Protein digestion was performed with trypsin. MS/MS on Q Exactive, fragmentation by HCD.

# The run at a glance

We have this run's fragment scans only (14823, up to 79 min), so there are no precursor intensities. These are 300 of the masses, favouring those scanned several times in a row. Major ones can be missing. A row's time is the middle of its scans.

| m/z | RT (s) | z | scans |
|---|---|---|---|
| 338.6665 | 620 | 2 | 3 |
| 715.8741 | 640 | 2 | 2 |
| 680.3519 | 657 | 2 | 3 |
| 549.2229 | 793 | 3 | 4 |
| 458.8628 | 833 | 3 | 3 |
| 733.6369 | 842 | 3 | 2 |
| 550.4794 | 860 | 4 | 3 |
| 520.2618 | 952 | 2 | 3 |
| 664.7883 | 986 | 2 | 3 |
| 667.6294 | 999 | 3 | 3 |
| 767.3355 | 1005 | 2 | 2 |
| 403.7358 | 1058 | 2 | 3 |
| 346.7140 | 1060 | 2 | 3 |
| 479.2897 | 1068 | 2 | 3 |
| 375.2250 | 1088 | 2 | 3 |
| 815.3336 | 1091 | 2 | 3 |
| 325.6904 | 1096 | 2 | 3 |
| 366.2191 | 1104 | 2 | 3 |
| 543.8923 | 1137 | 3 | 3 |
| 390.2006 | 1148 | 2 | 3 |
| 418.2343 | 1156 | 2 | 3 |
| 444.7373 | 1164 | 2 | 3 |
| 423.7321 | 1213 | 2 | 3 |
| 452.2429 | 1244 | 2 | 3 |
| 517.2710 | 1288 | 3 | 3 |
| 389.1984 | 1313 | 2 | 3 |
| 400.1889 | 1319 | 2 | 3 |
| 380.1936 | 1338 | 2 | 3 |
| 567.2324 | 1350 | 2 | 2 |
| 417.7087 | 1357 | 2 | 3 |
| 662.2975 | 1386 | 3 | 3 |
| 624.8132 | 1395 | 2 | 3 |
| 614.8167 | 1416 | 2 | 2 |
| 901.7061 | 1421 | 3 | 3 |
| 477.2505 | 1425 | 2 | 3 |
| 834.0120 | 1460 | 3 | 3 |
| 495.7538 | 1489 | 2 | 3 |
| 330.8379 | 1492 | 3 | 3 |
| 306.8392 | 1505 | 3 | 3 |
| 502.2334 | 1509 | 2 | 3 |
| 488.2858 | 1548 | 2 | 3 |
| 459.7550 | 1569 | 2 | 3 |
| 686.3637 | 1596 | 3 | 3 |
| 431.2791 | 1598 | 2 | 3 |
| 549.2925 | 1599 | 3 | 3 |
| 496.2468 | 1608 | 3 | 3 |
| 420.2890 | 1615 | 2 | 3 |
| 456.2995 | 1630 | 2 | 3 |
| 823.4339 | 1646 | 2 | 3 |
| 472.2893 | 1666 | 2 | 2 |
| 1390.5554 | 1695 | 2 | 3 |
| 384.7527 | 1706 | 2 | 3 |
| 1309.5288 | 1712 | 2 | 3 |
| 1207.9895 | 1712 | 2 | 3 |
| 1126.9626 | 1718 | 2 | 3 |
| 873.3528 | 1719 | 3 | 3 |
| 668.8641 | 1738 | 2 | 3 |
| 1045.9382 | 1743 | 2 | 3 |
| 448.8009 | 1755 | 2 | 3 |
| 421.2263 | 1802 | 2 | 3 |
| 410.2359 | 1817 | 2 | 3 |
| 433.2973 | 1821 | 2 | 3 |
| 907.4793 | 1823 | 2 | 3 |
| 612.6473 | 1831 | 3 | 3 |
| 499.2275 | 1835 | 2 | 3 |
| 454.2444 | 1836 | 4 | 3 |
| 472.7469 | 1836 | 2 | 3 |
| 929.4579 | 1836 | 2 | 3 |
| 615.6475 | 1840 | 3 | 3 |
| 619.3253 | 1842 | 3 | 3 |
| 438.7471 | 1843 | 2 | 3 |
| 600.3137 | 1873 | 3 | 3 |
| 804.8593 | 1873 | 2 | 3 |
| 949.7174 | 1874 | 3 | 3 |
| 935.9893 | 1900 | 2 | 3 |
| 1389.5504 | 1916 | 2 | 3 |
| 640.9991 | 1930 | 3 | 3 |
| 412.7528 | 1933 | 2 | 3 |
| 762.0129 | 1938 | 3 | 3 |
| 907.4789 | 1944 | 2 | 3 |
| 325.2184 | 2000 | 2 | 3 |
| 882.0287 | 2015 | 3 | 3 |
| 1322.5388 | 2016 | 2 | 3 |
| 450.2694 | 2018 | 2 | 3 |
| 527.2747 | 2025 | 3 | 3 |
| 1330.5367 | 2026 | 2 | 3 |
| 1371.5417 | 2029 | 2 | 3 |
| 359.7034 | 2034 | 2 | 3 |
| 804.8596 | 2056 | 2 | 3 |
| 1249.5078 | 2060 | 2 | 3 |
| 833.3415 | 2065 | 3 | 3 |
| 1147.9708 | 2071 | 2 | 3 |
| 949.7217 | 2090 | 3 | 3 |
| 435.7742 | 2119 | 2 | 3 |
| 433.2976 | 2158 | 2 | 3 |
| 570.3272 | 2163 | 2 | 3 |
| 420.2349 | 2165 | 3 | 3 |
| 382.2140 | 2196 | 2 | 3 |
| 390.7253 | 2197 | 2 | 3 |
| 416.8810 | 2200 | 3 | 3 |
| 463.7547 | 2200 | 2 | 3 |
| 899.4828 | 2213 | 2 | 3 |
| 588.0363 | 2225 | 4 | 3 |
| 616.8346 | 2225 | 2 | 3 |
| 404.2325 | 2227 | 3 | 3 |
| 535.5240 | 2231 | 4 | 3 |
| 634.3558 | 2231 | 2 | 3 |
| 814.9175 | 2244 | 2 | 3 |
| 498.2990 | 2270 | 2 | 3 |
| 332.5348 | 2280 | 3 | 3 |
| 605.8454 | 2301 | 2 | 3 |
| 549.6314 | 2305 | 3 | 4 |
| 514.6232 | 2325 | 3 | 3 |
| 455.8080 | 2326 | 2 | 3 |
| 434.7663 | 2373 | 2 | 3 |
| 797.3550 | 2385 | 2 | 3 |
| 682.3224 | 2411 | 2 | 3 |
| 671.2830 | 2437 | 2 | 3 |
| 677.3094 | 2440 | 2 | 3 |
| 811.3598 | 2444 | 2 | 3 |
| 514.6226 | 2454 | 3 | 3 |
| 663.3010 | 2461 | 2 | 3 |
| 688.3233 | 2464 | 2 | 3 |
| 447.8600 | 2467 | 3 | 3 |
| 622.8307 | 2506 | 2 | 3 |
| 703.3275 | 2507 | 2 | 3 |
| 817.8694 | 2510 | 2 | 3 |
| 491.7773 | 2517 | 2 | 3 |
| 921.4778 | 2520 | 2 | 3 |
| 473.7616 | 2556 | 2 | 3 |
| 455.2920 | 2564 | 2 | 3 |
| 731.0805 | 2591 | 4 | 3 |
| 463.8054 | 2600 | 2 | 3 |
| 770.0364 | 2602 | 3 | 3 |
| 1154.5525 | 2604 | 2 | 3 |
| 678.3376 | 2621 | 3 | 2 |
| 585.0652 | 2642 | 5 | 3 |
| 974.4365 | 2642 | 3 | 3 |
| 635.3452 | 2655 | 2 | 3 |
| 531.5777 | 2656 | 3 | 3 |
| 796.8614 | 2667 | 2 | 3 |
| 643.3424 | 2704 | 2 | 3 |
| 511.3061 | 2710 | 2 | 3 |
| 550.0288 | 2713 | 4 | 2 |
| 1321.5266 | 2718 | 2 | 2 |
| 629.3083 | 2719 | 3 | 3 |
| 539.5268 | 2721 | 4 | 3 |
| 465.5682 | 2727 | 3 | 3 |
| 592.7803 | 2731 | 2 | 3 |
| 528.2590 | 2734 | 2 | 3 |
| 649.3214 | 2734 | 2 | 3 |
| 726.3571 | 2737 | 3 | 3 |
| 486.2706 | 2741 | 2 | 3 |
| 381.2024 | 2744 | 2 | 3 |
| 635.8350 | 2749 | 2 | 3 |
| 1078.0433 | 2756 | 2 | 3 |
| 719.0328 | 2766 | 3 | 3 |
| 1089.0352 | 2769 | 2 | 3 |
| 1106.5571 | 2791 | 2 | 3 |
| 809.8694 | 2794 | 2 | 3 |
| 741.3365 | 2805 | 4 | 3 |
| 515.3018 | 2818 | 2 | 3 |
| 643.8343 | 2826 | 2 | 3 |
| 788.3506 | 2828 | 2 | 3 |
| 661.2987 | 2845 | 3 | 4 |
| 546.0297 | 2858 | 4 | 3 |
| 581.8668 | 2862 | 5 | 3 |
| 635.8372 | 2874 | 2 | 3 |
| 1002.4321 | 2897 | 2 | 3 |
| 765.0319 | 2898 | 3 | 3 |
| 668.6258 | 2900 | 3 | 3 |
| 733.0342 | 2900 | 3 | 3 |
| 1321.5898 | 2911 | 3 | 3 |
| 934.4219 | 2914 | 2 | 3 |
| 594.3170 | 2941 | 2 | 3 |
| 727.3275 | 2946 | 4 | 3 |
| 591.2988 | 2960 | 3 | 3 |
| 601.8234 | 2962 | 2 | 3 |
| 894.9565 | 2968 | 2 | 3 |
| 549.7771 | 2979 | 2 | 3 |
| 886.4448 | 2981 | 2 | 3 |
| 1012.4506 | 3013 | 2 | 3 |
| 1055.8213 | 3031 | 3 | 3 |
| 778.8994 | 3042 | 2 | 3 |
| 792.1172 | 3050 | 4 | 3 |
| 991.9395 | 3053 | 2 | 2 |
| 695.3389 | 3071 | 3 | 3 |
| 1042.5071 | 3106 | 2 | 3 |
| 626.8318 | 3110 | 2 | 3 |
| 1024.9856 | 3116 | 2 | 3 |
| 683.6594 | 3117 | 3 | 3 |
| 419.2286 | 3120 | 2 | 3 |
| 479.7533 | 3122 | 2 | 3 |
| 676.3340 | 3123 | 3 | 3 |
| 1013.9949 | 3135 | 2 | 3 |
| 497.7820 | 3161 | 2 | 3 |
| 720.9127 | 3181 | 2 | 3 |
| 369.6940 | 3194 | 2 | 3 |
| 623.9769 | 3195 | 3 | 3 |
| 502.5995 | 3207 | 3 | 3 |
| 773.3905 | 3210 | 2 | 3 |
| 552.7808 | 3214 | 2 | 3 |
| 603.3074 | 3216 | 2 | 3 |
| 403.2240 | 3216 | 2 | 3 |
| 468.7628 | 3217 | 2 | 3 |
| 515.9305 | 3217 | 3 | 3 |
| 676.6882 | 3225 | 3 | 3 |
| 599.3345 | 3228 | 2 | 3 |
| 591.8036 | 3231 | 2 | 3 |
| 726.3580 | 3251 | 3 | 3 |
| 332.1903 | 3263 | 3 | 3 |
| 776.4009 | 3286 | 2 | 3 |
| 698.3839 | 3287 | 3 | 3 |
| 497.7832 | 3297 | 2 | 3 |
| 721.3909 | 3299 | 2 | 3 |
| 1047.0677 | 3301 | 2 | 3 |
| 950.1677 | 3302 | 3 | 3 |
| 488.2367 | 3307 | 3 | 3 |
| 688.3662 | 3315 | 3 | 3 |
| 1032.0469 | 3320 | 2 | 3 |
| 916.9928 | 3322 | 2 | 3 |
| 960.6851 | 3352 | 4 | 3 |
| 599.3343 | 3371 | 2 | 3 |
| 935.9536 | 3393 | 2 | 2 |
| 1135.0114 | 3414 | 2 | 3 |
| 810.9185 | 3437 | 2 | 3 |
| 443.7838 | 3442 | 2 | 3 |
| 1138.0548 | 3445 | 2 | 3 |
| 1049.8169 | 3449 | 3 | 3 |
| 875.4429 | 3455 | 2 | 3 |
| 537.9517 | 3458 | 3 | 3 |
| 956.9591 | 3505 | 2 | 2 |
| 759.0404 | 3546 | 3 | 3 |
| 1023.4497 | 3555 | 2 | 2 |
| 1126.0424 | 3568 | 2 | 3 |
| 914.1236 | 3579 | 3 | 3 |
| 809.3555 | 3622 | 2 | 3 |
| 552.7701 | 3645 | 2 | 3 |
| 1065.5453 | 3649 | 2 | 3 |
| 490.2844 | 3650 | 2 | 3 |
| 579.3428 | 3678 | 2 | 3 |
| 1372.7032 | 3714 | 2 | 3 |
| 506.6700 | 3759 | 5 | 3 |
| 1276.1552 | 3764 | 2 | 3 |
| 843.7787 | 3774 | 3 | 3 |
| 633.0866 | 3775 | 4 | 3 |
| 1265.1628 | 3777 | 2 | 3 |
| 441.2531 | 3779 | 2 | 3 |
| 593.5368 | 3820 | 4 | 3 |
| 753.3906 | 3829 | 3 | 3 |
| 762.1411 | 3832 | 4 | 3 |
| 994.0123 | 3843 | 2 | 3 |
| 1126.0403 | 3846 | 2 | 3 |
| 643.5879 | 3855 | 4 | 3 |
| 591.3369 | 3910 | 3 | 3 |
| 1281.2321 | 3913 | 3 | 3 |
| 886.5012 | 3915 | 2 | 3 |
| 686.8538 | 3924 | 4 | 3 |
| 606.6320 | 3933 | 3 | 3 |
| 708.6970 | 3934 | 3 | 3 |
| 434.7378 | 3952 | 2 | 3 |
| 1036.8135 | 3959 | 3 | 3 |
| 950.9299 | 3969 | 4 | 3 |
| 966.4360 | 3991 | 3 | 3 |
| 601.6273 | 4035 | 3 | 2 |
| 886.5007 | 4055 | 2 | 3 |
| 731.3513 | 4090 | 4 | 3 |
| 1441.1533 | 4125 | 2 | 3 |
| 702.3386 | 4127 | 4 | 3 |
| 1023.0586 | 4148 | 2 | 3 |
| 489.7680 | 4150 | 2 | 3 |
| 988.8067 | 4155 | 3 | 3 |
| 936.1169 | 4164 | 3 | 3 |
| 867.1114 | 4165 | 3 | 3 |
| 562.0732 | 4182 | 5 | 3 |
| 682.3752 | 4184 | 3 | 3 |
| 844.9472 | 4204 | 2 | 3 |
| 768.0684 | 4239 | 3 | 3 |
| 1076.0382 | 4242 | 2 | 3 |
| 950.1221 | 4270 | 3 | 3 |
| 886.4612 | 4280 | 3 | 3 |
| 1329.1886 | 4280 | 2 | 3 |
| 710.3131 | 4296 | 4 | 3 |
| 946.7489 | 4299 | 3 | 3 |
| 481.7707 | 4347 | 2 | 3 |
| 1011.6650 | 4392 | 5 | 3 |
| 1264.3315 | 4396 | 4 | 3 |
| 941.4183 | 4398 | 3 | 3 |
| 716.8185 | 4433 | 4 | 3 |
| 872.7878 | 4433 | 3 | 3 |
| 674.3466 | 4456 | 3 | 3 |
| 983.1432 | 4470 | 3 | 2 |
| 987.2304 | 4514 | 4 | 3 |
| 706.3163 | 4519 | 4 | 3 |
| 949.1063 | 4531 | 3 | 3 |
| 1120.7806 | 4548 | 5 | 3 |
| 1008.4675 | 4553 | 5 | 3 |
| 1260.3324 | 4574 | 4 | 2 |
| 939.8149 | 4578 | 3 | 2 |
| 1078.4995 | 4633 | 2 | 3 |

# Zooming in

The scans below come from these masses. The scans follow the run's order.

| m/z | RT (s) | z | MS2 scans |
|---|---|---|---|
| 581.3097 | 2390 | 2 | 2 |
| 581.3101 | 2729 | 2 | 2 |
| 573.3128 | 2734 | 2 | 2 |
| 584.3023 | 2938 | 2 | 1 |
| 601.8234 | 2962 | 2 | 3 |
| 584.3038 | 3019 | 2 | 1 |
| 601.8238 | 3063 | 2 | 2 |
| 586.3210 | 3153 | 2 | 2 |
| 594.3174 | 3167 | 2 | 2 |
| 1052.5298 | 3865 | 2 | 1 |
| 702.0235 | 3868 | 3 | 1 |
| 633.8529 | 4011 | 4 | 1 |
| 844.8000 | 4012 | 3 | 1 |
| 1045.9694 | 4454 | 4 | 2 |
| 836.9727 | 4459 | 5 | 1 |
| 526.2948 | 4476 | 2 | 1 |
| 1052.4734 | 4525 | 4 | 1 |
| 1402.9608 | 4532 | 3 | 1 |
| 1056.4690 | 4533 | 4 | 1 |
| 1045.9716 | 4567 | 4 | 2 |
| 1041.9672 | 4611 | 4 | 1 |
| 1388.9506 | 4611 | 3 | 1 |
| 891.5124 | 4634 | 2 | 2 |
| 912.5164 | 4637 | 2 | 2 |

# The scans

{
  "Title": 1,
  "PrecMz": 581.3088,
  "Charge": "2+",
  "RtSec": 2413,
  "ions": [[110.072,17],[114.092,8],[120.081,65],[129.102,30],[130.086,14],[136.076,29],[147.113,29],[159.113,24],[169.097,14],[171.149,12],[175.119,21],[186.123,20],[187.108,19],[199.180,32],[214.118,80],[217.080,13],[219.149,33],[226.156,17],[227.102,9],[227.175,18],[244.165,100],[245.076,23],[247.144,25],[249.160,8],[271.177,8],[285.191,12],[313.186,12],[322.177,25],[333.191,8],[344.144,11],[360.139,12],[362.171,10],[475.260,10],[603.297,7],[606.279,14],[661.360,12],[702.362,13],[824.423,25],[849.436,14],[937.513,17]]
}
Best match: unknown

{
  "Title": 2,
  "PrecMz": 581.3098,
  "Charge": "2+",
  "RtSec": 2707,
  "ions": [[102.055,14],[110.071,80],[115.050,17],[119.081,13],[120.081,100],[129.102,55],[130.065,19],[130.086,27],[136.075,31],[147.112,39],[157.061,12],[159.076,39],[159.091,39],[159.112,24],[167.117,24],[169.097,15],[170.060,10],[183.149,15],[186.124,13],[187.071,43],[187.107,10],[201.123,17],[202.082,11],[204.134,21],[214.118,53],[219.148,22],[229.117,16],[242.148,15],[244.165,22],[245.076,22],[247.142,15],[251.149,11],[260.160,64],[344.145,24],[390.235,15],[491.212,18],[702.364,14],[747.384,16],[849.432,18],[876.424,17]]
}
Best match: GGVVFVDEVP[Oxidation]K
Posterior probability: 75%
Ions assigned:
Imm-E	102.055
b2	115.050
Imm-F	120.081
y1-H2O	129.102
y1-NH3	130.086
y1	147.112
a3	186.124
b3	214.118
y2-H2O	242.148
y2	260.160
internal VDE	344.145
internal FVDE	491.212
y6	702.364
y7	849.432

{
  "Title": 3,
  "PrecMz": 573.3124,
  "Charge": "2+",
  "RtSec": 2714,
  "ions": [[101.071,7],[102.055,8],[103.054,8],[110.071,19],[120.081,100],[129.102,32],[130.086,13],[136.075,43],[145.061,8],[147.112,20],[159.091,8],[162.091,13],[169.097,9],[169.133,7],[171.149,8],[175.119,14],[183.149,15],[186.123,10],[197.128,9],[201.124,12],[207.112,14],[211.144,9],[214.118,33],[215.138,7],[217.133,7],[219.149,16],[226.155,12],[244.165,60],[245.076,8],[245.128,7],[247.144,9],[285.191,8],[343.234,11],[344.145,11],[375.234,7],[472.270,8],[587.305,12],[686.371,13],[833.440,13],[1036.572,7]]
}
Best match: GGVVFVDEVPK
Posterior probability: 99%
Ions assigned:
Imm-E	102.055
Imm-F	120.081
y1-H2O	129.102
y1-NH3	130.086
y1	147.112
internal VP-CO	169.133
a3	186.123
internal VP	197.128
b3	214.118
internal VF-CO	219.149
y2-H2O	226.155
y2	244.165
internal DE	245.076
internal VF	247.144
y3	343.234
internal VDE	344.145
y5	587.305
y6	686.371
y7	833.440

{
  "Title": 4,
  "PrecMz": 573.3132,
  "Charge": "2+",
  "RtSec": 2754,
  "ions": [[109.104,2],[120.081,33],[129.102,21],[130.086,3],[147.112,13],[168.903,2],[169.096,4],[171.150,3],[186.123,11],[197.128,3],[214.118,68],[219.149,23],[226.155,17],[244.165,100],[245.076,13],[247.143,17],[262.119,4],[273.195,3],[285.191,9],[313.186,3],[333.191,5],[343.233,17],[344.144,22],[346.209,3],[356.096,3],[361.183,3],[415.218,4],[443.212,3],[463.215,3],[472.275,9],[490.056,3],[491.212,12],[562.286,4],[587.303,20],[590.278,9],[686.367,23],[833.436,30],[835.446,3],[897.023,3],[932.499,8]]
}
The same precursor as scan 3. Recurring here: scan 3's b3, y1, y2, y3, y5, y6 and y7.
Best match: GGVVFVDEVPK
Posterior probability: 99%
Ions assigned:
Imm-F	120.081
y1-H2O	129.102
y1-NH3	130.086
y1	147.112
a3	186.123
internal VP	197.128
b3	214.118
internal VF-CO	219.149
y2-H2O	226.155
y2	244.165
internal DE	245.076
internal VF	247.143
a4	285.191
b4	313.186
y3	343.233
internal VDE	344.144
internal VVF	346.209
internal VDEV	443.212
y4	472.275
internal FVDE	491.212
y5	587.303
y6	686.367
y7	833.436
y8	932.499

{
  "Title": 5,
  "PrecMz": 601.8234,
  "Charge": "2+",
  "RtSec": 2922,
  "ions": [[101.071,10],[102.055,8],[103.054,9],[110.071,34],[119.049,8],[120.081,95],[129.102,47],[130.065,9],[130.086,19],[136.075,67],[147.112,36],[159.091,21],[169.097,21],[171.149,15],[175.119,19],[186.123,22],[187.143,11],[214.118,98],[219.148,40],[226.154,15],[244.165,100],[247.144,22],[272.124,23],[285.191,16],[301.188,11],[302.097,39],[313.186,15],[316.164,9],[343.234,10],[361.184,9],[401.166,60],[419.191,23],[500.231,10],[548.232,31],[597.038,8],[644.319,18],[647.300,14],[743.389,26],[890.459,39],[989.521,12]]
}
Best match: GGVVFVD[Carbamidomethyl]EVPK
Posterior probability: 50%
Competing matches: GGVVFVDE[Carbamidomethyl]VPK [25%]
The site of the modification is ambiguous.
Ions assigned under the best match:
Imm-E	102.055
Imm-F	120.081
y1-H2O	129.102
y1-NH3	130.086
y1	147.112
a3	186.123
b3	214.118
internal VF-CO	219.148
y2-H2O	226.154
y2	244.165
internal VF	247.144
internal VD[Carbamidomethyl]	272.124
a4	285.191
internal D[Carbamidomethyl]E	302.097
b4	313.186
y3	343.234
internal VD[Carbamidomethyl]E	401.166
internal FVD[Carbamidomethyl]	419.191
internal VD[Carbamidomethyl]EV	500.231
internal FVD[Carbamidomethyl]E	548.232
y5	644.319
y6	743.389
y7	890.459
y8	989.521

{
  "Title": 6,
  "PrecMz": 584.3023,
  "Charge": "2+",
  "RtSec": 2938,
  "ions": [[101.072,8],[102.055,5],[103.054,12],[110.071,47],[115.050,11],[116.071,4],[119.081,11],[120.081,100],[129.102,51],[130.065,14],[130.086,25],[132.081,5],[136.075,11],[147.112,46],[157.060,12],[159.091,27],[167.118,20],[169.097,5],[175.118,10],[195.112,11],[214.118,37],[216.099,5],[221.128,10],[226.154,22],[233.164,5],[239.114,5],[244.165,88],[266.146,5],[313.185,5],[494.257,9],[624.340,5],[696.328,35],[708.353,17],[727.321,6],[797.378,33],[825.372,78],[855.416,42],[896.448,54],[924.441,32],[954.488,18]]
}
Against scan 4, the neutral mass is about 21.98 Da heavier. Recurring here: scan 4's b3, b4, y1 and y2. Shifted by that mass: scan 4's y4 to 494.257, y6 to 708.353, y7 to 855.416, y8 to 954.488.
Best match: GGVVFVDEVPK, carrying a sodium ion in place of a proton (+21.982 Da) at an undetermined site
Posterior probability: 90%
Ions assigned:
b2	115.050
Imm-F	120.081
y1-H2O	129.102
y1-NH3	130.086
y1	147.112
b3	214.118
y2-H2O	226.154
y2	244.165
b4	313.185
y4	494.257
y6	708.353
a8	797.378
b8	825.372
y7	855.416
a9	896.448
b9	924.441
y8	954.488

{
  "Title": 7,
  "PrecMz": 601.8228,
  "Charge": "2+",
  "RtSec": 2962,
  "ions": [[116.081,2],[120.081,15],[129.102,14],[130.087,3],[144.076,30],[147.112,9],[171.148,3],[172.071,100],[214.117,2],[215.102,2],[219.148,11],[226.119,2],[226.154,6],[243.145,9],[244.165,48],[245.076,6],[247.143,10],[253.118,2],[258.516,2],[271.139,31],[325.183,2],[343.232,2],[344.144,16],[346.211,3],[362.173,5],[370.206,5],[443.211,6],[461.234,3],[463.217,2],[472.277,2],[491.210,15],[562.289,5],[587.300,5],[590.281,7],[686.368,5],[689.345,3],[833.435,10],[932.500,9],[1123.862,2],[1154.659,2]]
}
Compared with scan 4, this peptide measures about 57.02 Da heavier. Shared peaks include that scan's y1, y2, y3, y4, y5, y6, y7 and y8. Moved by the same mass: that scan's b3 to 271.139, b4 to 370.206.
Best match: [Carbamidomethyl]-GGVVFVDEVPK
Posterior probability: 75%
Ions assigned:
Imm-F	120.081
y1-H2O	129.102
y1-NH3	130.087
a2	144.076
y1	147.112
b2	172.071
internal VD	215.102
internal VF-CO	219.148
y2-H2O	226.154
a3	243.145
y2	244.165
internal DE	245.076
internal VF	247.143
b3	271.139
y3	343.232
internal VDE	344.144
internal VVF	346.211
b4	370.206
internal VDEV	443.211
internal VFVD	461.234
y4	472.277
internal FVDE	491.210
y5	587.300
y6	686.368
y7	833.435
y8	932.500

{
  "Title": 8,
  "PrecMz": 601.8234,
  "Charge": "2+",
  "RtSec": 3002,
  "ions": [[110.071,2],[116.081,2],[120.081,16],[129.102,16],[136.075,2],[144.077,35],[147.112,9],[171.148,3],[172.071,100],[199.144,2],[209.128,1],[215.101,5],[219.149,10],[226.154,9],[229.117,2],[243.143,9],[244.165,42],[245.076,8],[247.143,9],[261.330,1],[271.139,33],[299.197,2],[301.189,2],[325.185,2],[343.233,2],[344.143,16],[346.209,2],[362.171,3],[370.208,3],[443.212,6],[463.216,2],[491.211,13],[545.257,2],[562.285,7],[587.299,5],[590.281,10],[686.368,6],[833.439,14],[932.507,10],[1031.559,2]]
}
Against scan 4, the neutral mass is about 57.02 Da heavier. Recurring here: that scan's y1, y2, y3, y5, y6, y7 and y8. Moved by the same mass: that scan's b3 to 271.139, b4 to 370.208.
Best match: [Carbamidomethyl]-GGVVFVDEVPK
Posterior probability: 70%
Ions assigned:
Imm-F	120.081
y1-H2O	129.102
a2	144.077
y1	147.112
internal VV-CO	171.148
b2	172.071
internal VV	199.144
internal VD	215.101
internal VF-CO	219.149
y2-H2O	226.154
internal EV	229.117
a3	243.143
y2	244.165
internal DE	245.076
internal VF	247.143
b3	271.139
y3	343.233
internal VDE	344.143
internal VVF	346.209
internal FVD	362.171
b4	370.208
internal VDEV	443.212
internal FVDE	491.211
y5	587.299
y6	686.368
y7	833.439
y8	932.507

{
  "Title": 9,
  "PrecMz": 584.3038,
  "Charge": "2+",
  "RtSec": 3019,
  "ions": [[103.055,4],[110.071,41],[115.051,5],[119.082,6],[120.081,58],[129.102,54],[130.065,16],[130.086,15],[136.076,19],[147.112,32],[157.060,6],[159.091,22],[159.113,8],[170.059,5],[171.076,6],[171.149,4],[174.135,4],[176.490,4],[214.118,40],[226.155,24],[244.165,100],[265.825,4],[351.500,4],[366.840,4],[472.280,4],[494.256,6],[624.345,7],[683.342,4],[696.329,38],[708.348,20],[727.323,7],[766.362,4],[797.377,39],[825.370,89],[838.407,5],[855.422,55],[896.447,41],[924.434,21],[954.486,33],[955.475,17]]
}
Same precursor as scan 6. A modification may sit on another residue here, which would move the fragments between the two sites. Shared peaks include that scan's b3, b8, b9, y1, y2, y6, y7 and y8.
Best match: GGVVFVDEVPK with a sodium ion in place of a proton (+21.982 Da) (unlocalised)
Posterior probability: 90%
Ions assigned:
b2	115.051
Imm-F	120.081
y1-H2O	129.102
y1-NH3	130.086
y1	147.112
b3	214.118
y2-H2O	226.155
y2	244.165
y4	472.280
b7	696.329
y6	708.348
a8	797.377
b8	825.370
y7-NH3	838.407
y7	855.422
a9	896.447
b9	924.434
y8	954.486

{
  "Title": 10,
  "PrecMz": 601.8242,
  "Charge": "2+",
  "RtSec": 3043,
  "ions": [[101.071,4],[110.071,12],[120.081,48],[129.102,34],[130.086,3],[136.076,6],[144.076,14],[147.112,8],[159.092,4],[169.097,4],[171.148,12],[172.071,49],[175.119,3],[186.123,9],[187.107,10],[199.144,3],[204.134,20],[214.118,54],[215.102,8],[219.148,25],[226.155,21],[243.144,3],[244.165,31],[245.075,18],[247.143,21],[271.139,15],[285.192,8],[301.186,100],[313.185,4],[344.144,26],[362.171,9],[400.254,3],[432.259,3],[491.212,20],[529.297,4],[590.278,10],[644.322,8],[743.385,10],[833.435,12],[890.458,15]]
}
Relative to scan 4, the neutral mass is about 57.02 Da heavier. The peaks in common include scan 4's b3 and b4. Shifted by that mass: scan 4's y1 to 204.134, y2 to 301.186, y3 to 400.254, y4 to 529.297, y5 to 644.322.
Best match: GGVVFVDEVPK[Carbamidomethyl]
Posterior probability: 55%
Competing matches: GGVVFVDE[Carbamidomethyl]VPK [10%]
The site of the modification is ambiguous.
Ions assigned under the best match:
Imm-F	120.081
internal VV-CO	171.148
a3	186.123
y1-NH3	187.107
internal VV	199.144
y1	204.134
b3	214.118
internal VD	215.102
internal VF-CO	219.148
internal DE	245.075
internal VF	247.143
a4	285.192
y2	301.186
b4	313.185
internal VDE	344.144
internal FVD	362.171
y3	400.254
internal FVDE	491.212
y4	529.297
y5	644.322
y6	743.385
y7	890.458

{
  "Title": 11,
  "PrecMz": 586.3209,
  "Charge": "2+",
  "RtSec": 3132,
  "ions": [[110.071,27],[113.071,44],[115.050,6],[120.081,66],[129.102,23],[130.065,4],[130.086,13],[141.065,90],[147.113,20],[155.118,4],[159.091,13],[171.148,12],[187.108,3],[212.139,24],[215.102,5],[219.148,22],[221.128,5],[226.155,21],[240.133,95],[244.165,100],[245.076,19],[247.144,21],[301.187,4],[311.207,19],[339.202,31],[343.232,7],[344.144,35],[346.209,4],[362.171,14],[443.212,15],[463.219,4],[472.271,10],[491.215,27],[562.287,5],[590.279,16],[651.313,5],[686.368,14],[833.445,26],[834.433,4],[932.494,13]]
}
Compared with scan 4, this peptide measures about 26.02 Da heavier. Shared peaks include that scan's y1, y2, y3, y4, y6, y7 and y8. Moved by the same mass: that scan's b3 to 240.133, b4 to 339.202.
Best match: [Delta:H(2)C(2)]-GGVVFVDEVPK
Posterior probability: 90%
Ions assigned:
a2	113.071
Imm-F	120.081
y1-H2O	129.102
y1-NH3	130.086
b2	141.065
y1	147.113
internal VD-CO	187.108
a3	212.139
internal VD	215.102
internal VF-CO	219.148
y2-H2O	226.155
b3	240.133
y2	244.165
internal DE	245.076
internal VF	247.144
a4	311.207
b4	339.202
y3	343.232
internal VDE	344.144
internal VVF	346.209
internal FVD	362.171
internal VDEV	443.212
y4	472.271
internal FVDE	491.215
y6	686.368
y7	833.445
y8	932.494

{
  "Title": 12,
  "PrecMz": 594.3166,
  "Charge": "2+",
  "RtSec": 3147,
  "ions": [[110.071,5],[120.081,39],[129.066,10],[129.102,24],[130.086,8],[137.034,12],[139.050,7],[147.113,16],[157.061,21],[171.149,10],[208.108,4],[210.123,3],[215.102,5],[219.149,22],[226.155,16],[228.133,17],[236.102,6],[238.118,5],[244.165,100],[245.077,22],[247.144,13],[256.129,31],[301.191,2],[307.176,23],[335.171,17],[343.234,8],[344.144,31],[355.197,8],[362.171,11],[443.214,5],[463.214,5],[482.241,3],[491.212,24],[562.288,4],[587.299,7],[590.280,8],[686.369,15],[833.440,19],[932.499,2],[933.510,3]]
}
Relative to scan 4, this peptide measures about 42.01 Da heavier. Recurring here: that scan's y1, y2, y3, y5, y6, y7 and y8. Shifted by that mass: scan 4's b3 to 256.129, b4 to 355.197.
Best match: [Acetyl]-GGVVFVDEVPK
Posterior probability: 80%
Ions assigned:
Imm-F	120.081
a2	129.066
y1-H2O	129.102
y1-NH3	130.086
b2-H2O	139.050
y1	147.113
b2	157.061
internal VD	215.102
internal VF-CO	219.149
y2-H2O	226.155
a3	228.133
b3-H2O	238.118
y2	244.165
internal DE	245.077
internal VF	247.144
b3	256.129
y3	343.234
internal VDE	344.144
b4	355.197
internal FVD	362.171
internal VDEV	443.214
internal FVDE	491.212
y5	587.299
y6	686.369
y7	833.440
y8	932.499
y8 M+1	933.510

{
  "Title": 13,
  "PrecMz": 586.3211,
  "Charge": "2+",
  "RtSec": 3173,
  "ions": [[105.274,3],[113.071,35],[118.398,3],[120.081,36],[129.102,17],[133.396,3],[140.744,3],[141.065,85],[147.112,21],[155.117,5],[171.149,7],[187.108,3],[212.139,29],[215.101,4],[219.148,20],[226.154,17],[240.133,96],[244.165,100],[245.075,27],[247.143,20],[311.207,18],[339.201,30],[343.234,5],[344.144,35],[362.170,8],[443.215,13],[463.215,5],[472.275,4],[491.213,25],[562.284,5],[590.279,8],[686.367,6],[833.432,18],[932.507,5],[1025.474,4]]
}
Same precursor as scan 11. Recurring here: scan 11's b4, y1, y2, y3, y4, y6, y7 and y8.
Best match: [Delta:H(2)C(2)]-GGVVFVDEVPK
Posterior probability: 90%
Ions assigned:
a2	113.071
Imm-F	120.081
y1-H2O	129.102
b2	141.065
y1	147.112
internal VD-CO	187.108
a3	212.139
internal VD	215.101
internal VF-CO	219.148
y2-H2O	226.154
b3	240.133
y2	244.165
internal DE	245.075
internal VF	247.143
a4	311.207
b4	339.201
y3	343.234
internal VDE	344.144
internal FVD	362.170
internal VDEV	443.215
y4	472.275
internal FVDE	491.213
y6	686.367
y7	833.432
y8	932.507

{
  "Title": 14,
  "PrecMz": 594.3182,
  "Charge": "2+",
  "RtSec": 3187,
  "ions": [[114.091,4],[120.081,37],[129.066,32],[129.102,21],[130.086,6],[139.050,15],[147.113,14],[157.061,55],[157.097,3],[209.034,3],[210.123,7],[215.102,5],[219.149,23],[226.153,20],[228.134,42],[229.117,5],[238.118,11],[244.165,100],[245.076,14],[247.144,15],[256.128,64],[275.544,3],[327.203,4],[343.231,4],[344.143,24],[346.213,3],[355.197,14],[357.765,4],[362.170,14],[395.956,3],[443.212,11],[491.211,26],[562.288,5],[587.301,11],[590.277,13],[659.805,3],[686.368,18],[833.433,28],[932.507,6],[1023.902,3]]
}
Against scan 4, this peptide measures about 42.01 Da heavier. Shared peaks include that scan's y1, y2, y3, y5, y6, y7 and y8. Moved by the same mass: scan 4's b3 to 256.128, b4 to 355.197.
Best match: [Acetyl]-GGVVFVDEVPK
Posterior probability: 85%
Ions assigned:
Imm-F	120.081
a2	129.066
y1-H2O	129.102
y1-NH3	130.086
b2-H2O	139.050
y1	147.113
b2	157.061
internal GV	157.097
internal VD	215.102
internal VF-CO	219.149
y2-H2O	226.153
a3	228.134
internal EV	229.117
b3-H2O	238.118
y2	244.165
internal DE	245.076
internal VF	247.144
b3	256.128
a4	327.203
y3	343.231
internal VDE	344.143
internal VVF	346.213
b4	355.197
internal FVD	362.170
internal VDEV	443.212
internal FVDE	491.211
y5	587.301
y6	686.368
y7	833.433
y8	932.507

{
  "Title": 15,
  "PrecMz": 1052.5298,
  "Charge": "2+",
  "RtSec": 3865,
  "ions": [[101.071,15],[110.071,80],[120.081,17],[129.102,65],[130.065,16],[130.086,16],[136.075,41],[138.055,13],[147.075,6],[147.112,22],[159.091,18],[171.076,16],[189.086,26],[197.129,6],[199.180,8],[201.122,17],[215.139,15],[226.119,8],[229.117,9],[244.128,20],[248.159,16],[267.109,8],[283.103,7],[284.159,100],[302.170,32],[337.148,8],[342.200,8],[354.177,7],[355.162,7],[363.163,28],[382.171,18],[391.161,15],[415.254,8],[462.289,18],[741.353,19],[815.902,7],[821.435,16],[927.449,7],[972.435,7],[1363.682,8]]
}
Best match: STLIDKYDLSNLHEIASGGA
Posterior probability: 85%
Ions assigned:
Imm-H	110.071
Imm-Y	136.075
y2	147.075
b2-H2O	171.076
b2	189.086
internal TL-H2O	197.129
internal LS	201.122
internal TL	215.139
internal ID	229.117
internal DK	244.128
internal HE	267.109
b3-H2O	284.159
b3	302.170
internal LID	342.200
b4	415.254
y8	741.353
b7	821.435

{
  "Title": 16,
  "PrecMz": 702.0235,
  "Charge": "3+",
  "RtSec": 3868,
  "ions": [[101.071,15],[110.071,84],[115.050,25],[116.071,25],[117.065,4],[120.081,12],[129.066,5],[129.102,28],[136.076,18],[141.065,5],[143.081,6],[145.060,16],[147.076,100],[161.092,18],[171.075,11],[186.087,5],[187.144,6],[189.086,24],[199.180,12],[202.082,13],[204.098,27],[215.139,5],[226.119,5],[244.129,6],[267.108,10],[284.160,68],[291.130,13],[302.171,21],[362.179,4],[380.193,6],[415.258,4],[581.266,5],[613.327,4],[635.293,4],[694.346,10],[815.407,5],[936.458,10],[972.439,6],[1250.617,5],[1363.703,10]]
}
Same neutral mass as scan 15, in a different charge state and at about the same time. Shared peaks include scan 15's b2, b3, b4 and y2.
Best match: STLIDKYDLSNLHEIASGGA
Posterior probability: 99%
Ions assigned:
Imm-H	110.071
internal GG	115.050
internal SG-CO	117.065
y2-H2O	129.066
Imm-Y	136.076
internal SG	145.060
y2	147.076
a2	161.092
b2-H2O	171.075
y3-H2O	186.087
internal TL-CO	187.144
b2	189.086
internal SN	202.082
y3	204.098
internal TL	215.139
internal DK	244.129
internal HE	267.108
b3-H2O	284.160
y4	291.130
b3	302.171
y8-H2O^2	362.179
internal LHE	380.193
b4	415.258
b14^2	815.407
b8	936.458
b11	1250.617
b12	1363.703

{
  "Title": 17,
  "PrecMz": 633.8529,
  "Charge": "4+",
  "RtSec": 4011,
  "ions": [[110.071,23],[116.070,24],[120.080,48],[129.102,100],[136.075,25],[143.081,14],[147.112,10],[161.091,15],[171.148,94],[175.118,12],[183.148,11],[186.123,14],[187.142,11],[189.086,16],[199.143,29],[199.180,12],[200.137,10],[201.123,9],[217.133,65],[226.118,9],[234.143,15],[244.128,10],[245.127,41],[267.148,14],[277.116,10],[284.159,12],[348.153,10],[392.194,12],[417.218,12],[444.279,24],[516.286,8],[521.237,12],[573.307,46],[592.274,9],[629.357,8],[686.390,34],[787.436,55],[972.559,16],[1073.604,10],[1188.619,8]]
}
Best match: VVPFFEAKVVDLDTGKTLGVNQR
Posterior probability: 90%
Ions assigned:
Imm-F	120.080
a2	171.148
y1	175.118
internal GK	186.123
b2	199.143
internal AK	200.137
internal PF-CO	217.133
internal PF	245.127
internal FE	277.116
internal FEA	348.153
internal PFF	392.194
y3	417.218
y4	516.286
internal PFFE	521.237
y5	573.307
internal PFFEA	592.274
y6	686.390
y7	787.436
y9	972.559
y10	1073.604
y11	1188.619

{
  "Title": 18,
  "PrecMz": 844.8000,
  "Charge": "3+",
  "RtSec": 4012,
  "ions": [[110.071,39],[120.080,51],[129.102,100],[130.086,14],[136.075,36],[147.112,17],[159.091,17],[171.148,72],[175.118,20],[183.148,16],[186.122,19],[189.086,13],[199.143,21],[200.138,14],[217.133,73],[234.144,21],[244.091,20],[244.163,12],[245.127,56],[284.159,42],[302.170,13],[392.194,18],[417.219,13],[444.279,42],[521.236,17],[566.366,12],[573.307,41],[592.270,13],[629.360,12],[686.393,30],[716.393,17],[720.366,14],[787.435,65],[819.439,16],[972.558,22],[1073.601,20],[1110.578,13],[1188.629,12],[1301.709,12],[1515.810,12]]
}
Same neutral mass as scan 17, in a different charge state and at about the same time. Shared peaks include that scan's y1, y3, y5, y6, y7, y9, y10 and y11.
Best match: VVPFFEAKVVDLDTGKTLGVNQR
Posterior probability: 99%
Ions assigned:
Imm-F	120.080
a2	171.148
y1	175.118
b2	199.143
internal PFF	392.194
y3	417.219
internal PFFE	521.236
y5	573.307
internal PFFEA	592.270
y6	686.393
internal PFFEAK	720.366
y7	787.435
y9	972.558
y10	1073.601
y20-NH3^2	1110.578
y11	1188.629
y12	1301.709
y14	1515.810
Likely interfering peptide: STLIDKYDLSNLHEIASGGAPLSK, 3+, precursor 843.78. Ions: y1 147.112, b2 189.086, y2 234.144, b3 302.170, y4 444.279, y7 629.360, y8 716.393

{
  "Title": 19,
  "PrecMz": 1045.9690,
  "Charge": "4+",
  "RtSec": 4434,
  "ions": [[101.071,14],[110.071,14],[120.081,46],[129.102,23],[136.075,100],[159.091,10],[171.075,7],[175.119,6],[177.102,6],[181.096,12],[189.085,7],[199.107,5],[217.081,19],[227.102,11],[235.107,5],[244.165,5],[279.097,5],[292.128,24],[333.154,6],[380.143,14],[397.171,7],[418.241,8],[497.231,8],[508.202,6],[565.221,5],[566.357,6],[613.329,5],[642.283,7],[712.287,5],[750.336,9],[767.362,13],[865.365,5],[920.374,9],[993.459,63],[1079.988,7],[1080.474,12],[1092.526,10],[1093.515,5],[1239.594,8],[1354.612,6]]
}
Best match: TDYQGFQSM[Oxidation]YTFVTSHLPPGFNEYDFVPESFDRDK
Posterior probability: 90%
Ions assigned:
Imm-Q	101.071
Imm-H	110.071
Imm-F	120.081
y1-H2O	129.102
Imm-Y	136.075
a2	189.085
internal PE-CO	199.107
b2	217.081
internal PE	227.102
internal SF	235.107
internal DY	279.097
internal YQ	292.128
internal QGF	333.154
b3	380.143
y3	418.241
y8^2	497.231
b4	508.202
b5	565.221
internal PPGFNE	642.283
b6	712.287
y6-NH3	750.336
y6	767.362
y8	993.459
y18^2	1079.988
y9	1092.526
y10	1239.594
y11	1354.612

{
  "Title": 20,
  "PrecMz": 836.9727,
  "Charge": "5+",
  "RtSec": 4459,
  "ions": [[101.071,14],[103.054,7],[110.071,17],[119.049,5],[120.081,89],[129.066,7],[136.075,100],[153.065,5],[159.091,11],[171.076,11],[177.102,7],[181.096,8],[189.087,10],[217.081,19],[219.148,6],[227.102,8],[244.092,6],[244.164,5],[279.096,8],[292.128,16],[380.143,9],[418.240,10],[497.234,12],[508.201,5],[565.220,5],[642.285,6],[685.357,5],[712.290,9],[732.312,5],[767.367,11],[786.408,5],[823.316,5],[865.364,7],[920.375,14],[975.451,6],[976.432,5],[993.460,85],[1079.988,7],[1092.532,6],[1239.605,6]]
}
The same neutral mass as scan 19, in a different charge state and at about the same time. The peaks in common include that scan's b6, y3, y6, y8, y8^2, y9, y10 and y18^2.
Best match: TDYQGFQSM[Oxidation]YTFVTSHLPPGFNEYDFVPESFDRDK
Posterior probability: 90%
Ions assigned:
Imm-Q	101.071
Imm-H	110.071
Imm-F	120.081
Imm-Y	136.075
a2	189.087
b2	217.081
internal PE	227.102
internal NE	244.092
internal DY	279.096
internal YQ	292.128
b3	380.143
y3	418.240
y8^2	497.234
b4	508.201
b5	565.220
internal PPGFNE	642.285
b6	712.290
y6	767.367
b7-NH3	823.316
y8-H2O	975.451
y8-NH3	976.432
y8	993.460
y18^2	1079.988
y9	1092.532
y10	1239.605

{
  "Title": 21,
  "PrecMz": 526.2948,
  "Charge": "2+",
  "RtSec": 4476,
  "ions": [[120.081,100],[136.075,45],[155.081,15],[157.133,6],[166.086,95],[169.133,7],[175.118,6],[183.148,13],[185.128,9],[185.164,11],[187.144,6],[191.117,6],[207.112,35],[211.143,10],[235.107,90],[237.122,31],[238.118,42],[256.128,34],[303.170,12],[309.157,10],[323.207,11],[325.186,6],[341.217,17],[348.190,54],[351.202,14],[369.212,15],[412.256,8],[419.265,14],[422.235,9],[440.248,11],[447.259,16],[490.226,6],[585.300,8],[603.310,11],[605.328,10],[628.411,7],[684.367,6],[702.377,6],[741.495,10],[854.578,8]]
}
Best match: YALVPGTIAF
Posterior probability: 99%
Ions assigned:
Imm-F	120.081
Imm-Y	136.075
internal PG	155.081
internal AL-CO	157.133
y1	166.086
internal AL	185.128
a2	207.112
b2	235.107
y2	237.122
internal PGT-H2O	238.118
internal PGT	256.128
b3	348.190
internal PGTI	369.212
a4	419.265
internal PGTIA	440.248
b4	447.259
y6	605.328
b7-H2O	684.367
b7	702.377

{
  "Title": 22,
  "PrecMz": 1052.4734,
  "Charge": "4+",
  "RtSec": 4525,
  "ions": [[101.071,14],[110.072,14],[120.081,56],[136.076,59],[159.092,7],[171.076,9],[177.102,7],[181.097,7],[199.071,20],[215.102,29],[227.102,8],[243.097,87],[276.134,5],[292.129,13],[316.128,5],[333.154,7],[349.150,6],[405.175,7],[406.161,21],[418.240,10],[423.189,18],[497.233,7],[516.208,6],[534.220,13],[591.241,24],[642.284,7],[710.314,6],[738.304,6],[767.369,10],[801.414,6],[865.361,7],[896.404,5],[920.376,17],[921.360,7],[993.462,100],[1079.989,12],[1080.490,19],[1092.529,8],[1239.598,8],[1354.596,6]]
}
Best match: [Delta:H(2)C(2)]-TDYQGFQSM[Oxidation]YTFVTSHLPPGFNEYDFVPESFDRDK
Posterior probability: 30%
Competing matches: [Delta:H(2)C(2)]-TDYQGFQSMYTFVTSH[Oxidation]LPPGFNEYDFVPESFDRDK [5%]
The site of the modification is ambiguous.
Ions assigned under the best match:
Imm-Q	101.071
Imm-H	110.072
Imm-F	120.081
Imm-Y	136.076
a2	215.102
internal PE	227.102
b2	243.097
internal FQ	276.134
internal YQ	292.129
internal QGF	333.154
internal YQG	349.150
b3	406.161
y3	418.240
y8^2	497.233
b4-H2O	516.208
b4	534.220
b5	591.241
internal PPGFNE	642.284
a6	710.314
b6	738.304
y6	767.369
y7	896.404
y8	993.462
y18^2	1079.989
y18^2 M+1	1080.490
y9	1092.529
y10	1239.598

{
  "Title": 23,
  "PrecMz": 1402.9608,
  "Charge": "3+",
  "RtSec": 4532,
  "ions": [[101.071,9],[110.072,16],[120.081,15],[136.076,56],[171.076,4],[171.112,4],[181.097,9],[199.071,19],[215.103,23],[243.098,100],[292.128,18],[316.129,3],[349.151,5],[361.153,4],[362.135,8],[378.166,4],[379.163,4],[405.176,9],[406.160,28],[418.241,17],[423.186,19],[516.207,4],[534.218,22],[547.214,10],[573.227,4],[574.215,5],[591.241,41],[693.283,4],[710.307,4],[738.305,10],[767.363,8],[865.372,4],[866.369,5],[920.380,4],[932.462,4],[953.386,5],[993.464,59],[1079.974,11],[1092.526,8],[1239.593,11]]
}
Best match: [Delta:H(2)C(2)]-TDYQGFQSM[Oxidation]YTFVTSHLPPGFNEYDFVPESFDRDK
Posterior probability: 30%
Competing matches: [Delta:H(2)C(2)]-TDYQGFQSMYTFVTSH[Oxidation]LPPGFNEYDFVPESFDRDK [5%]
The site of the modification is ambiguous.
Ions assigned under the best match:
Imm-Q	101.071
Imm-H	110.072
Imm-F	120.081
Imm-Y	136.076
a2	215.103
b2	243.098
internal YQ	292.128
internal YQG	349.151
a3	378.166
b3	406.160
y3	418.241
b4-H2O	516.207
b4	534.218
b5-H2O	573.227
b5-NH3	574.215
b5	591.241
b6	738.305
y6	767.363
b7	866.369
b8	953.386
y8	993.464
y18^2	1079.974
y9	1092.526
y10	1239.593

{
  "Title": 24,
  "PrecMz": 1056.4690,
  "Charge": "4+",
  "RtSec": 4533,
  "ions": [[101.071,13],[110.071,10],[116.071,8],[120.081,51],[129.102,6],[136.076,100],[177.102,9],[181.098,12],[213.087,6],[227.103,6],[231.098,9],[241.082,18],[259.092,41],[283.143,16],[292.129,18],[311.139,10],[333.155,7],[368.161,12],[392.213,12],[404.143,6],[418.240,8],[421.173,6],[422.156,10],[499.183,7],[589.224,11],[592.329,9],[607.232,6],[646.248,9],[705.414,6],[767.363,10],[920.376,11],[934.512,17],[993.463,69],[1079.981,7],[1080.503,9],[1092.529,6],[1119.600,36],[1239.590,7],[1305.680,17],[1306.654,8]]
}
Best match: [Acetyl]-TDYQGFQSM[Oxidation]YTFVTSHLPPGFNEYDFVPESFDRDK
Posterior probability: 25%
Competing matches: [Acetyl]-TDYQGFQSMYTFVTSH[Oxidation]LPPGFNEYDFVPESFDRDK [5%]
The site of the modification is ambiguous.
Ions assigned under the best match:
Imm-Q	101.071
Imm-H	110.071
a1	116.071
Imm-F	120.081
y1-H2O	129.102
Imm-Y	136.076
internal PE	227.103
a2	231.098
b2-H2O	241.082
b2	259.092
internal YQ	292.129
internal QGF	333.155
b3-H2O	404.143
y3	418.240
b3	422.156
internal SM[Oxidation]YT	499.183
b5-H2O	589.224
b5	607.232
y6	767.363
y8	993.463
y18^2	1079.981
y9	1092.529
y10	1239.590

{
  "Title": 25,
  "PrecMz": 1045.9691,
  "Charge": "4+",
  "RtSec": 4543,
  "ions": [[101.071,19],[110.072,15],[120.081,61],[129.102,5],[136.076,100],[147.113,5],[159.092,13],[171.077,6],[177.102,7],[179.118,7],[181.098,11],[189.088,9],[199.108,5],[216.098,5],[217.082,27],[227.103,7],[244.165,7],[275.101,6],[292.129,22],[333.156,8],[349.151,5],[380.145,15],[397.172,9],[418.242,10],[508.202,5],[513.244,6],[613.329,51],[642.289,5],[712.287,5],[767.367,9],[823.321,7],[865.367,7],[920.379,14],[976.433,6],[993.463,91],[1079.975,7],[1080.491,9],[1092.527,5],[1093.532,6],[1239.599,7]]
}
Same precursor as scan 19, but 2 min later. Shared peaks include that scan's b3, b4, b6, y3, y6, y8, y9 and y10.
Best match: TDYQGFQSM[Oxidation]YTFVTSHLPPGFNEYDFVPESFDRDK
Posterior probability: 90%
Ions assigned:
Imm-Q	101.071
Imm-H	110.072
Imm-F	120.081
y1-H2O	129.102
Imm-Y	136.076
y1	147.113
a2	189.088
internal PE-CO	199.108
internal QS	216.098
b2	217.082
internal PE	227.103
internal YQ	292.129
internal QGF	333.156
internal YQG	349.151
b3	380.145
y3	418.242
b4	508.202
internal PPGFN	513.244
internal PPGFNE	642.289
b6	712.287
y6	767.367
b7-NH3	823.321
y8-NH3	976.433
y8	993.463
y9	1092.527
y9 M+1	1093.532
y10	1239.599

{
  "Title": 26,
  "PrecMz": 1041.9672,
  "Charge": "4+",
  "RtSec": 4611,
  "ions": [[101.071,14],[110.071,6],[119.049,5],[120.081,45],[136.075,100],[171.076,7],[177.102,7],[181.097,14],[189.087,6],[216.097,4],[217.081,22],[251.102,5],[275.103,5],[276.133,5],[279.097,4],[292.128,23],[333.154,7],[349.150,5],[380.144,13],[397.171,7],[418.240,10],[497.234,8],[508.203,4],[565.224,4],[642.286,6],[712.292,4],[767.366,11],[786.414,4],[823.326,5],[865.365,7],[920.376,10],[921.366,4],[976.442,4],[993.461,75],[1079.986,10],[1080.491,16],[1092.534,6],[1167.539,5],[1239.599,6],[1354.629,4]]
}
Relative to scan 20, the neutral mass is about 15.99 Da lighter. The peaks in common include that scan's b6, y3, y6, y8, y8^2, y9, y10 and y18^2.
Best match: TDYQGFQSMYTFVTSHLPPGFNEYDFVPESFDRDK
Posterior probability: 90%
Ions assigned:
Imm-Q	101.071
Imm-H	110.071
Imm-F	120.081
Imm-Y	136.075
a2	189.087
internal QS	216.097
b2	217.081
internal DY-CO	251.102
internal FQ	276.133
internal DY	279.097
internal YQ	292.128
internal QGF	333.154
internal YQG	349.150
b3	380.144
y3	418.240
y8^2	497.234
b4	508.203
b5	565.224
internal PPGFNE	642.286
b6	712.292
y6	767.366
b7-NH3	823.326
y8-NH3	976.442
y8	993.461
y18^2	1079.986
y18^2 M+1	1080.491
y9	1092.534
y10	1239.599
y11	1354.629

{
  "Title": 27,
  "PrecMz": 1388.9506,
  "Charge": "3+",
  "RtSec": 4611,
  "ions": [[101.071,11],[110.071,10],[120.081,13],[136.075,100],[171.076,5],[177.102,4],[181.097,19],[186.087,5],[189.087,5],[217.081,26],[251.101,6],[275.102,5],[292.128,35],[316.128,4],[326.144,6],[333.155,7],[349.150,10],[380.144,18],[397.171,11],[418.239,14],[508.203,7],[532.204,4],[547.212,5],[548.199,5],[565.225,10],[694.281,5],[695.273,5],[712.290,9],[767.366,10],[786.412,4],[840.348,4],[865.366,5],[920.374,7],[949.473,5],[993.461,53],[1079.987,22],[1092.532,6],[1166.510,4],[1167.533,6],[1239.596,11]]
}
The same neutral mass as scan 26, in a different charge state and at about the same time. Recurring here: scan 26's b5, b6, y3, y6, y8, y9, y10 and y18^2.
Best match: TDYQGFQSMYTFVTSHLPPGFNEYDFVPESFDRDK
Posterior probability: 90%
Ions assigned:
Imm-Q	101.071
Imm-H	110.071
Imm-F	120.081
Imm-Y	136.075
internal QG	186.087
a2	189.087
b2	217.081
internal YQ	292.128
internal TSH	326.144
internal QGF	333.155
internal YQG	349.150
b3	380.144
y3	418.239
b4	508.203
b5-H2O	547.212
b5-NH3	548.199
b5	565.225
b6-H2O	694.281
b6	712.290
y6	767.366
b7	840.348
y8	993.461
y18^2	1079.987
y9	1092.532
y10	1239.596

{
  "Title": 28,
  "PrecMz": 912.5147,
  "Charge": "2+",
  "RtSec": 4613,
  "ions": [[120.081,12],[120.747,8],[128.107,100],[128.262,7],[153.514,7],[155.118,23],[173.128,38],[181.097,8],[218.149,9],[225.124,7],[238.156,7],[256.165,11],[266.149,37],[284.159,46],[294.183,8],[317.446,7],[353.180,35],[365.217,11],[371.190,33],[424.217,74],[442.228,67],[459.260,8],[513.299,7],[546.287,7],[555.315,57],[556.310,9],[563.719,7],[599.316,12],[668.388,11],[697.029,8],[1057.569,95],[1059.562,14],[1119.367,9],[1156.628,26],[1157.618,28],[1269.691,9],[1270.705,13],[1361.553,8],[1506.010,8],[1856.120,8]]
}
Best match: [Acetyl]-IQSALLVPTLFSFFAK
Posterior probability: 90%
Ions assigned:
Imm-F	120.081
a1	128.107
y2	218.149
a2	256.165
b2-H2O	266.149
b2	284.159
b3-H2O	353.180
y3	365.217
b3	371.190
b4-H2O	424.217
b4	442.228
internal PTLF	459.260
internal PTLFS	546.287
b5	555.315
y5	599.316
y9	1057.569
y10	1156.628

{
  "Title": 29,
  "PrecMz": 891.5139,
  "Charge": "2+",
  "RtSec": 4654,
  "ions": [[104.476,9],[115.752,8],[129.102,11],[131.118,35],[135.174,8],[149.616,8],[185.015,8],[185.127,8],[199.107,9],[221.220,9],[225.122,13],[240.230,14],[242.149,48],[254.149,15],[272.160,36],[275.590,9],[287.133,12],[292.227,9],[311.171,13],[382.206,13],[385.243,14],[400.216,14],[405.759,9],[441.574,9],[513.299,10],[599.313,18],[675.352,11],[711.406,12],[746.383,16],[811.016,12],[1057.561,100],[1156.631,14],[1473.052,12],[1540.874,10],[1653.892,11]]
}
Relative to scan 28, the neutral mass is about 42.00 Da lighter. The peaks in common include scan 28's y5, y9 and y10. Moved by the same mass: scan 28's b4 to 400.216.
Best match: IQSALLVPTLFSFFAK
Posterior probability: 90%
Ions assigned:
y1-H2O	129.102
internal AL	185.127
internal PT	199.107
b2-NH3	225.122
b2	242.149
internal SAL-H2O	254.149
internal SAL	272.160
internal QSA	287.133
b3-H2O	311.171
b4-H2O	382.206
internal SALL	385.243
b4	400.216
b5	513.299
y5	599.313
y6	746.383
y9	1057.561
y10	1156.631
y14	1540.874

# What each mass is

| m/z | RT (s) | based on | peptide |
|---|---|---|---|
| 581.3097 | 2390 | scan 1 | unknown |
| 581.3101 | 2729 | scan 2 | GGVVFVDEVP[Oxidation]K (uncertain) |
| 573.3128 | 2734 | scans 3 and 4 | GGVVFVDEVPK |
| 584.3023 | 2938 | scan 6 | GGVVFVDEVPK with a sodium ion in place of a proton (+21.982 Da); the site is not settled |
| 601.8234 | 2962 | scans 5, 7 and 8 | [Carbamidomethyl]-GGVVFVDEVPK (uncertain) |
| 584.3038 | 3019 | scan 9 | GGVVFVDEVPK, carrying a sodium ion in place of a proton (+21.982 Da) at an undetermined site |
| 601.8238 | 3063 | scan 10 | GGVVFVDEVPK[Carbamidomethyl] (uncertain) |
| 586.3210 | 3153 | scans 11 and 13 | [Delta:H(2)C(2)]-GGVVFVDEVPK |
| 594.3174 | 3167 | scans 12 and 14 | [Acetyl]-GGVVFVDEVPK |
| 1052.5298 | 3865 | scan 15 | STLIDKYDLSNLHEIASGGA |
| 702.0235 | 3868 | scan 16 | STLIDKYDLSNLHEIASGGA |
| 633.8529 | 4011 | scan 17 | VVPFFEAKVVDLDTGKTLGVNQR |
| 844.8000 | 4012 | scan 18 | VVPFFEAKVVDLDTGKTLGVNQR |
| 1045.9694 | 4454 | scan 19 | TDYQGFQSM[Oxidation]YTFVTSHLPPGFNEYDFVPESFDRDK |
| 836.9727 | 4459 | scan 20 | TDYQGFQSM[Oxidation]YTFVTSHLPPGFNEYDFVPESFDRDK |
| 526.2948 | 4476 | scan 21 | YALVPGTIAF |
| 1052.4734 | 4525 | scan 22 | [Delta:H(2)C(2)]-TDYQGFQSM[Oxidation]YTFVTSHLPPGFNEYDFVPESFDRDK (only a guess) |
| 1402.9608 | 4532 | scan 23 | [Delta:H(2)C(2)]-TDYQGFQSM[Oxidation]YTFVTSHLPPGFNEYDFVPESFDRDK (only a guess) |
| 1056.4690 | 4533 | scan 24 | [Acetyl]-TDYQGFQSM[Oxidation]YTFVTSHLPPGFNEYDFVPESFDRDK (only a guess) |
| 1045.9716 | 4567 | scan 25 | TDYQGFQSM[Oxidation]YTFVTSHLPPGFNEYDFVPESFDRDK |
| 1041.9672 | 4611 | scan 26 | TDYQGFQSMYTFVTSHLPPGFNEYDFVPESFDRDK |
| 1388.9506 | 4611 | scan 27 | TDYQGFQSMYTFVTSHLPPGFNEYDFVPESFDRDK |
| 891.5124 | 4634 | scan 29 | IQSALLVPTLFSFFAK |
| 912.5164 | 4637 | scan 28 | [Acetyl]-IQSALLVPTLFSFFAK |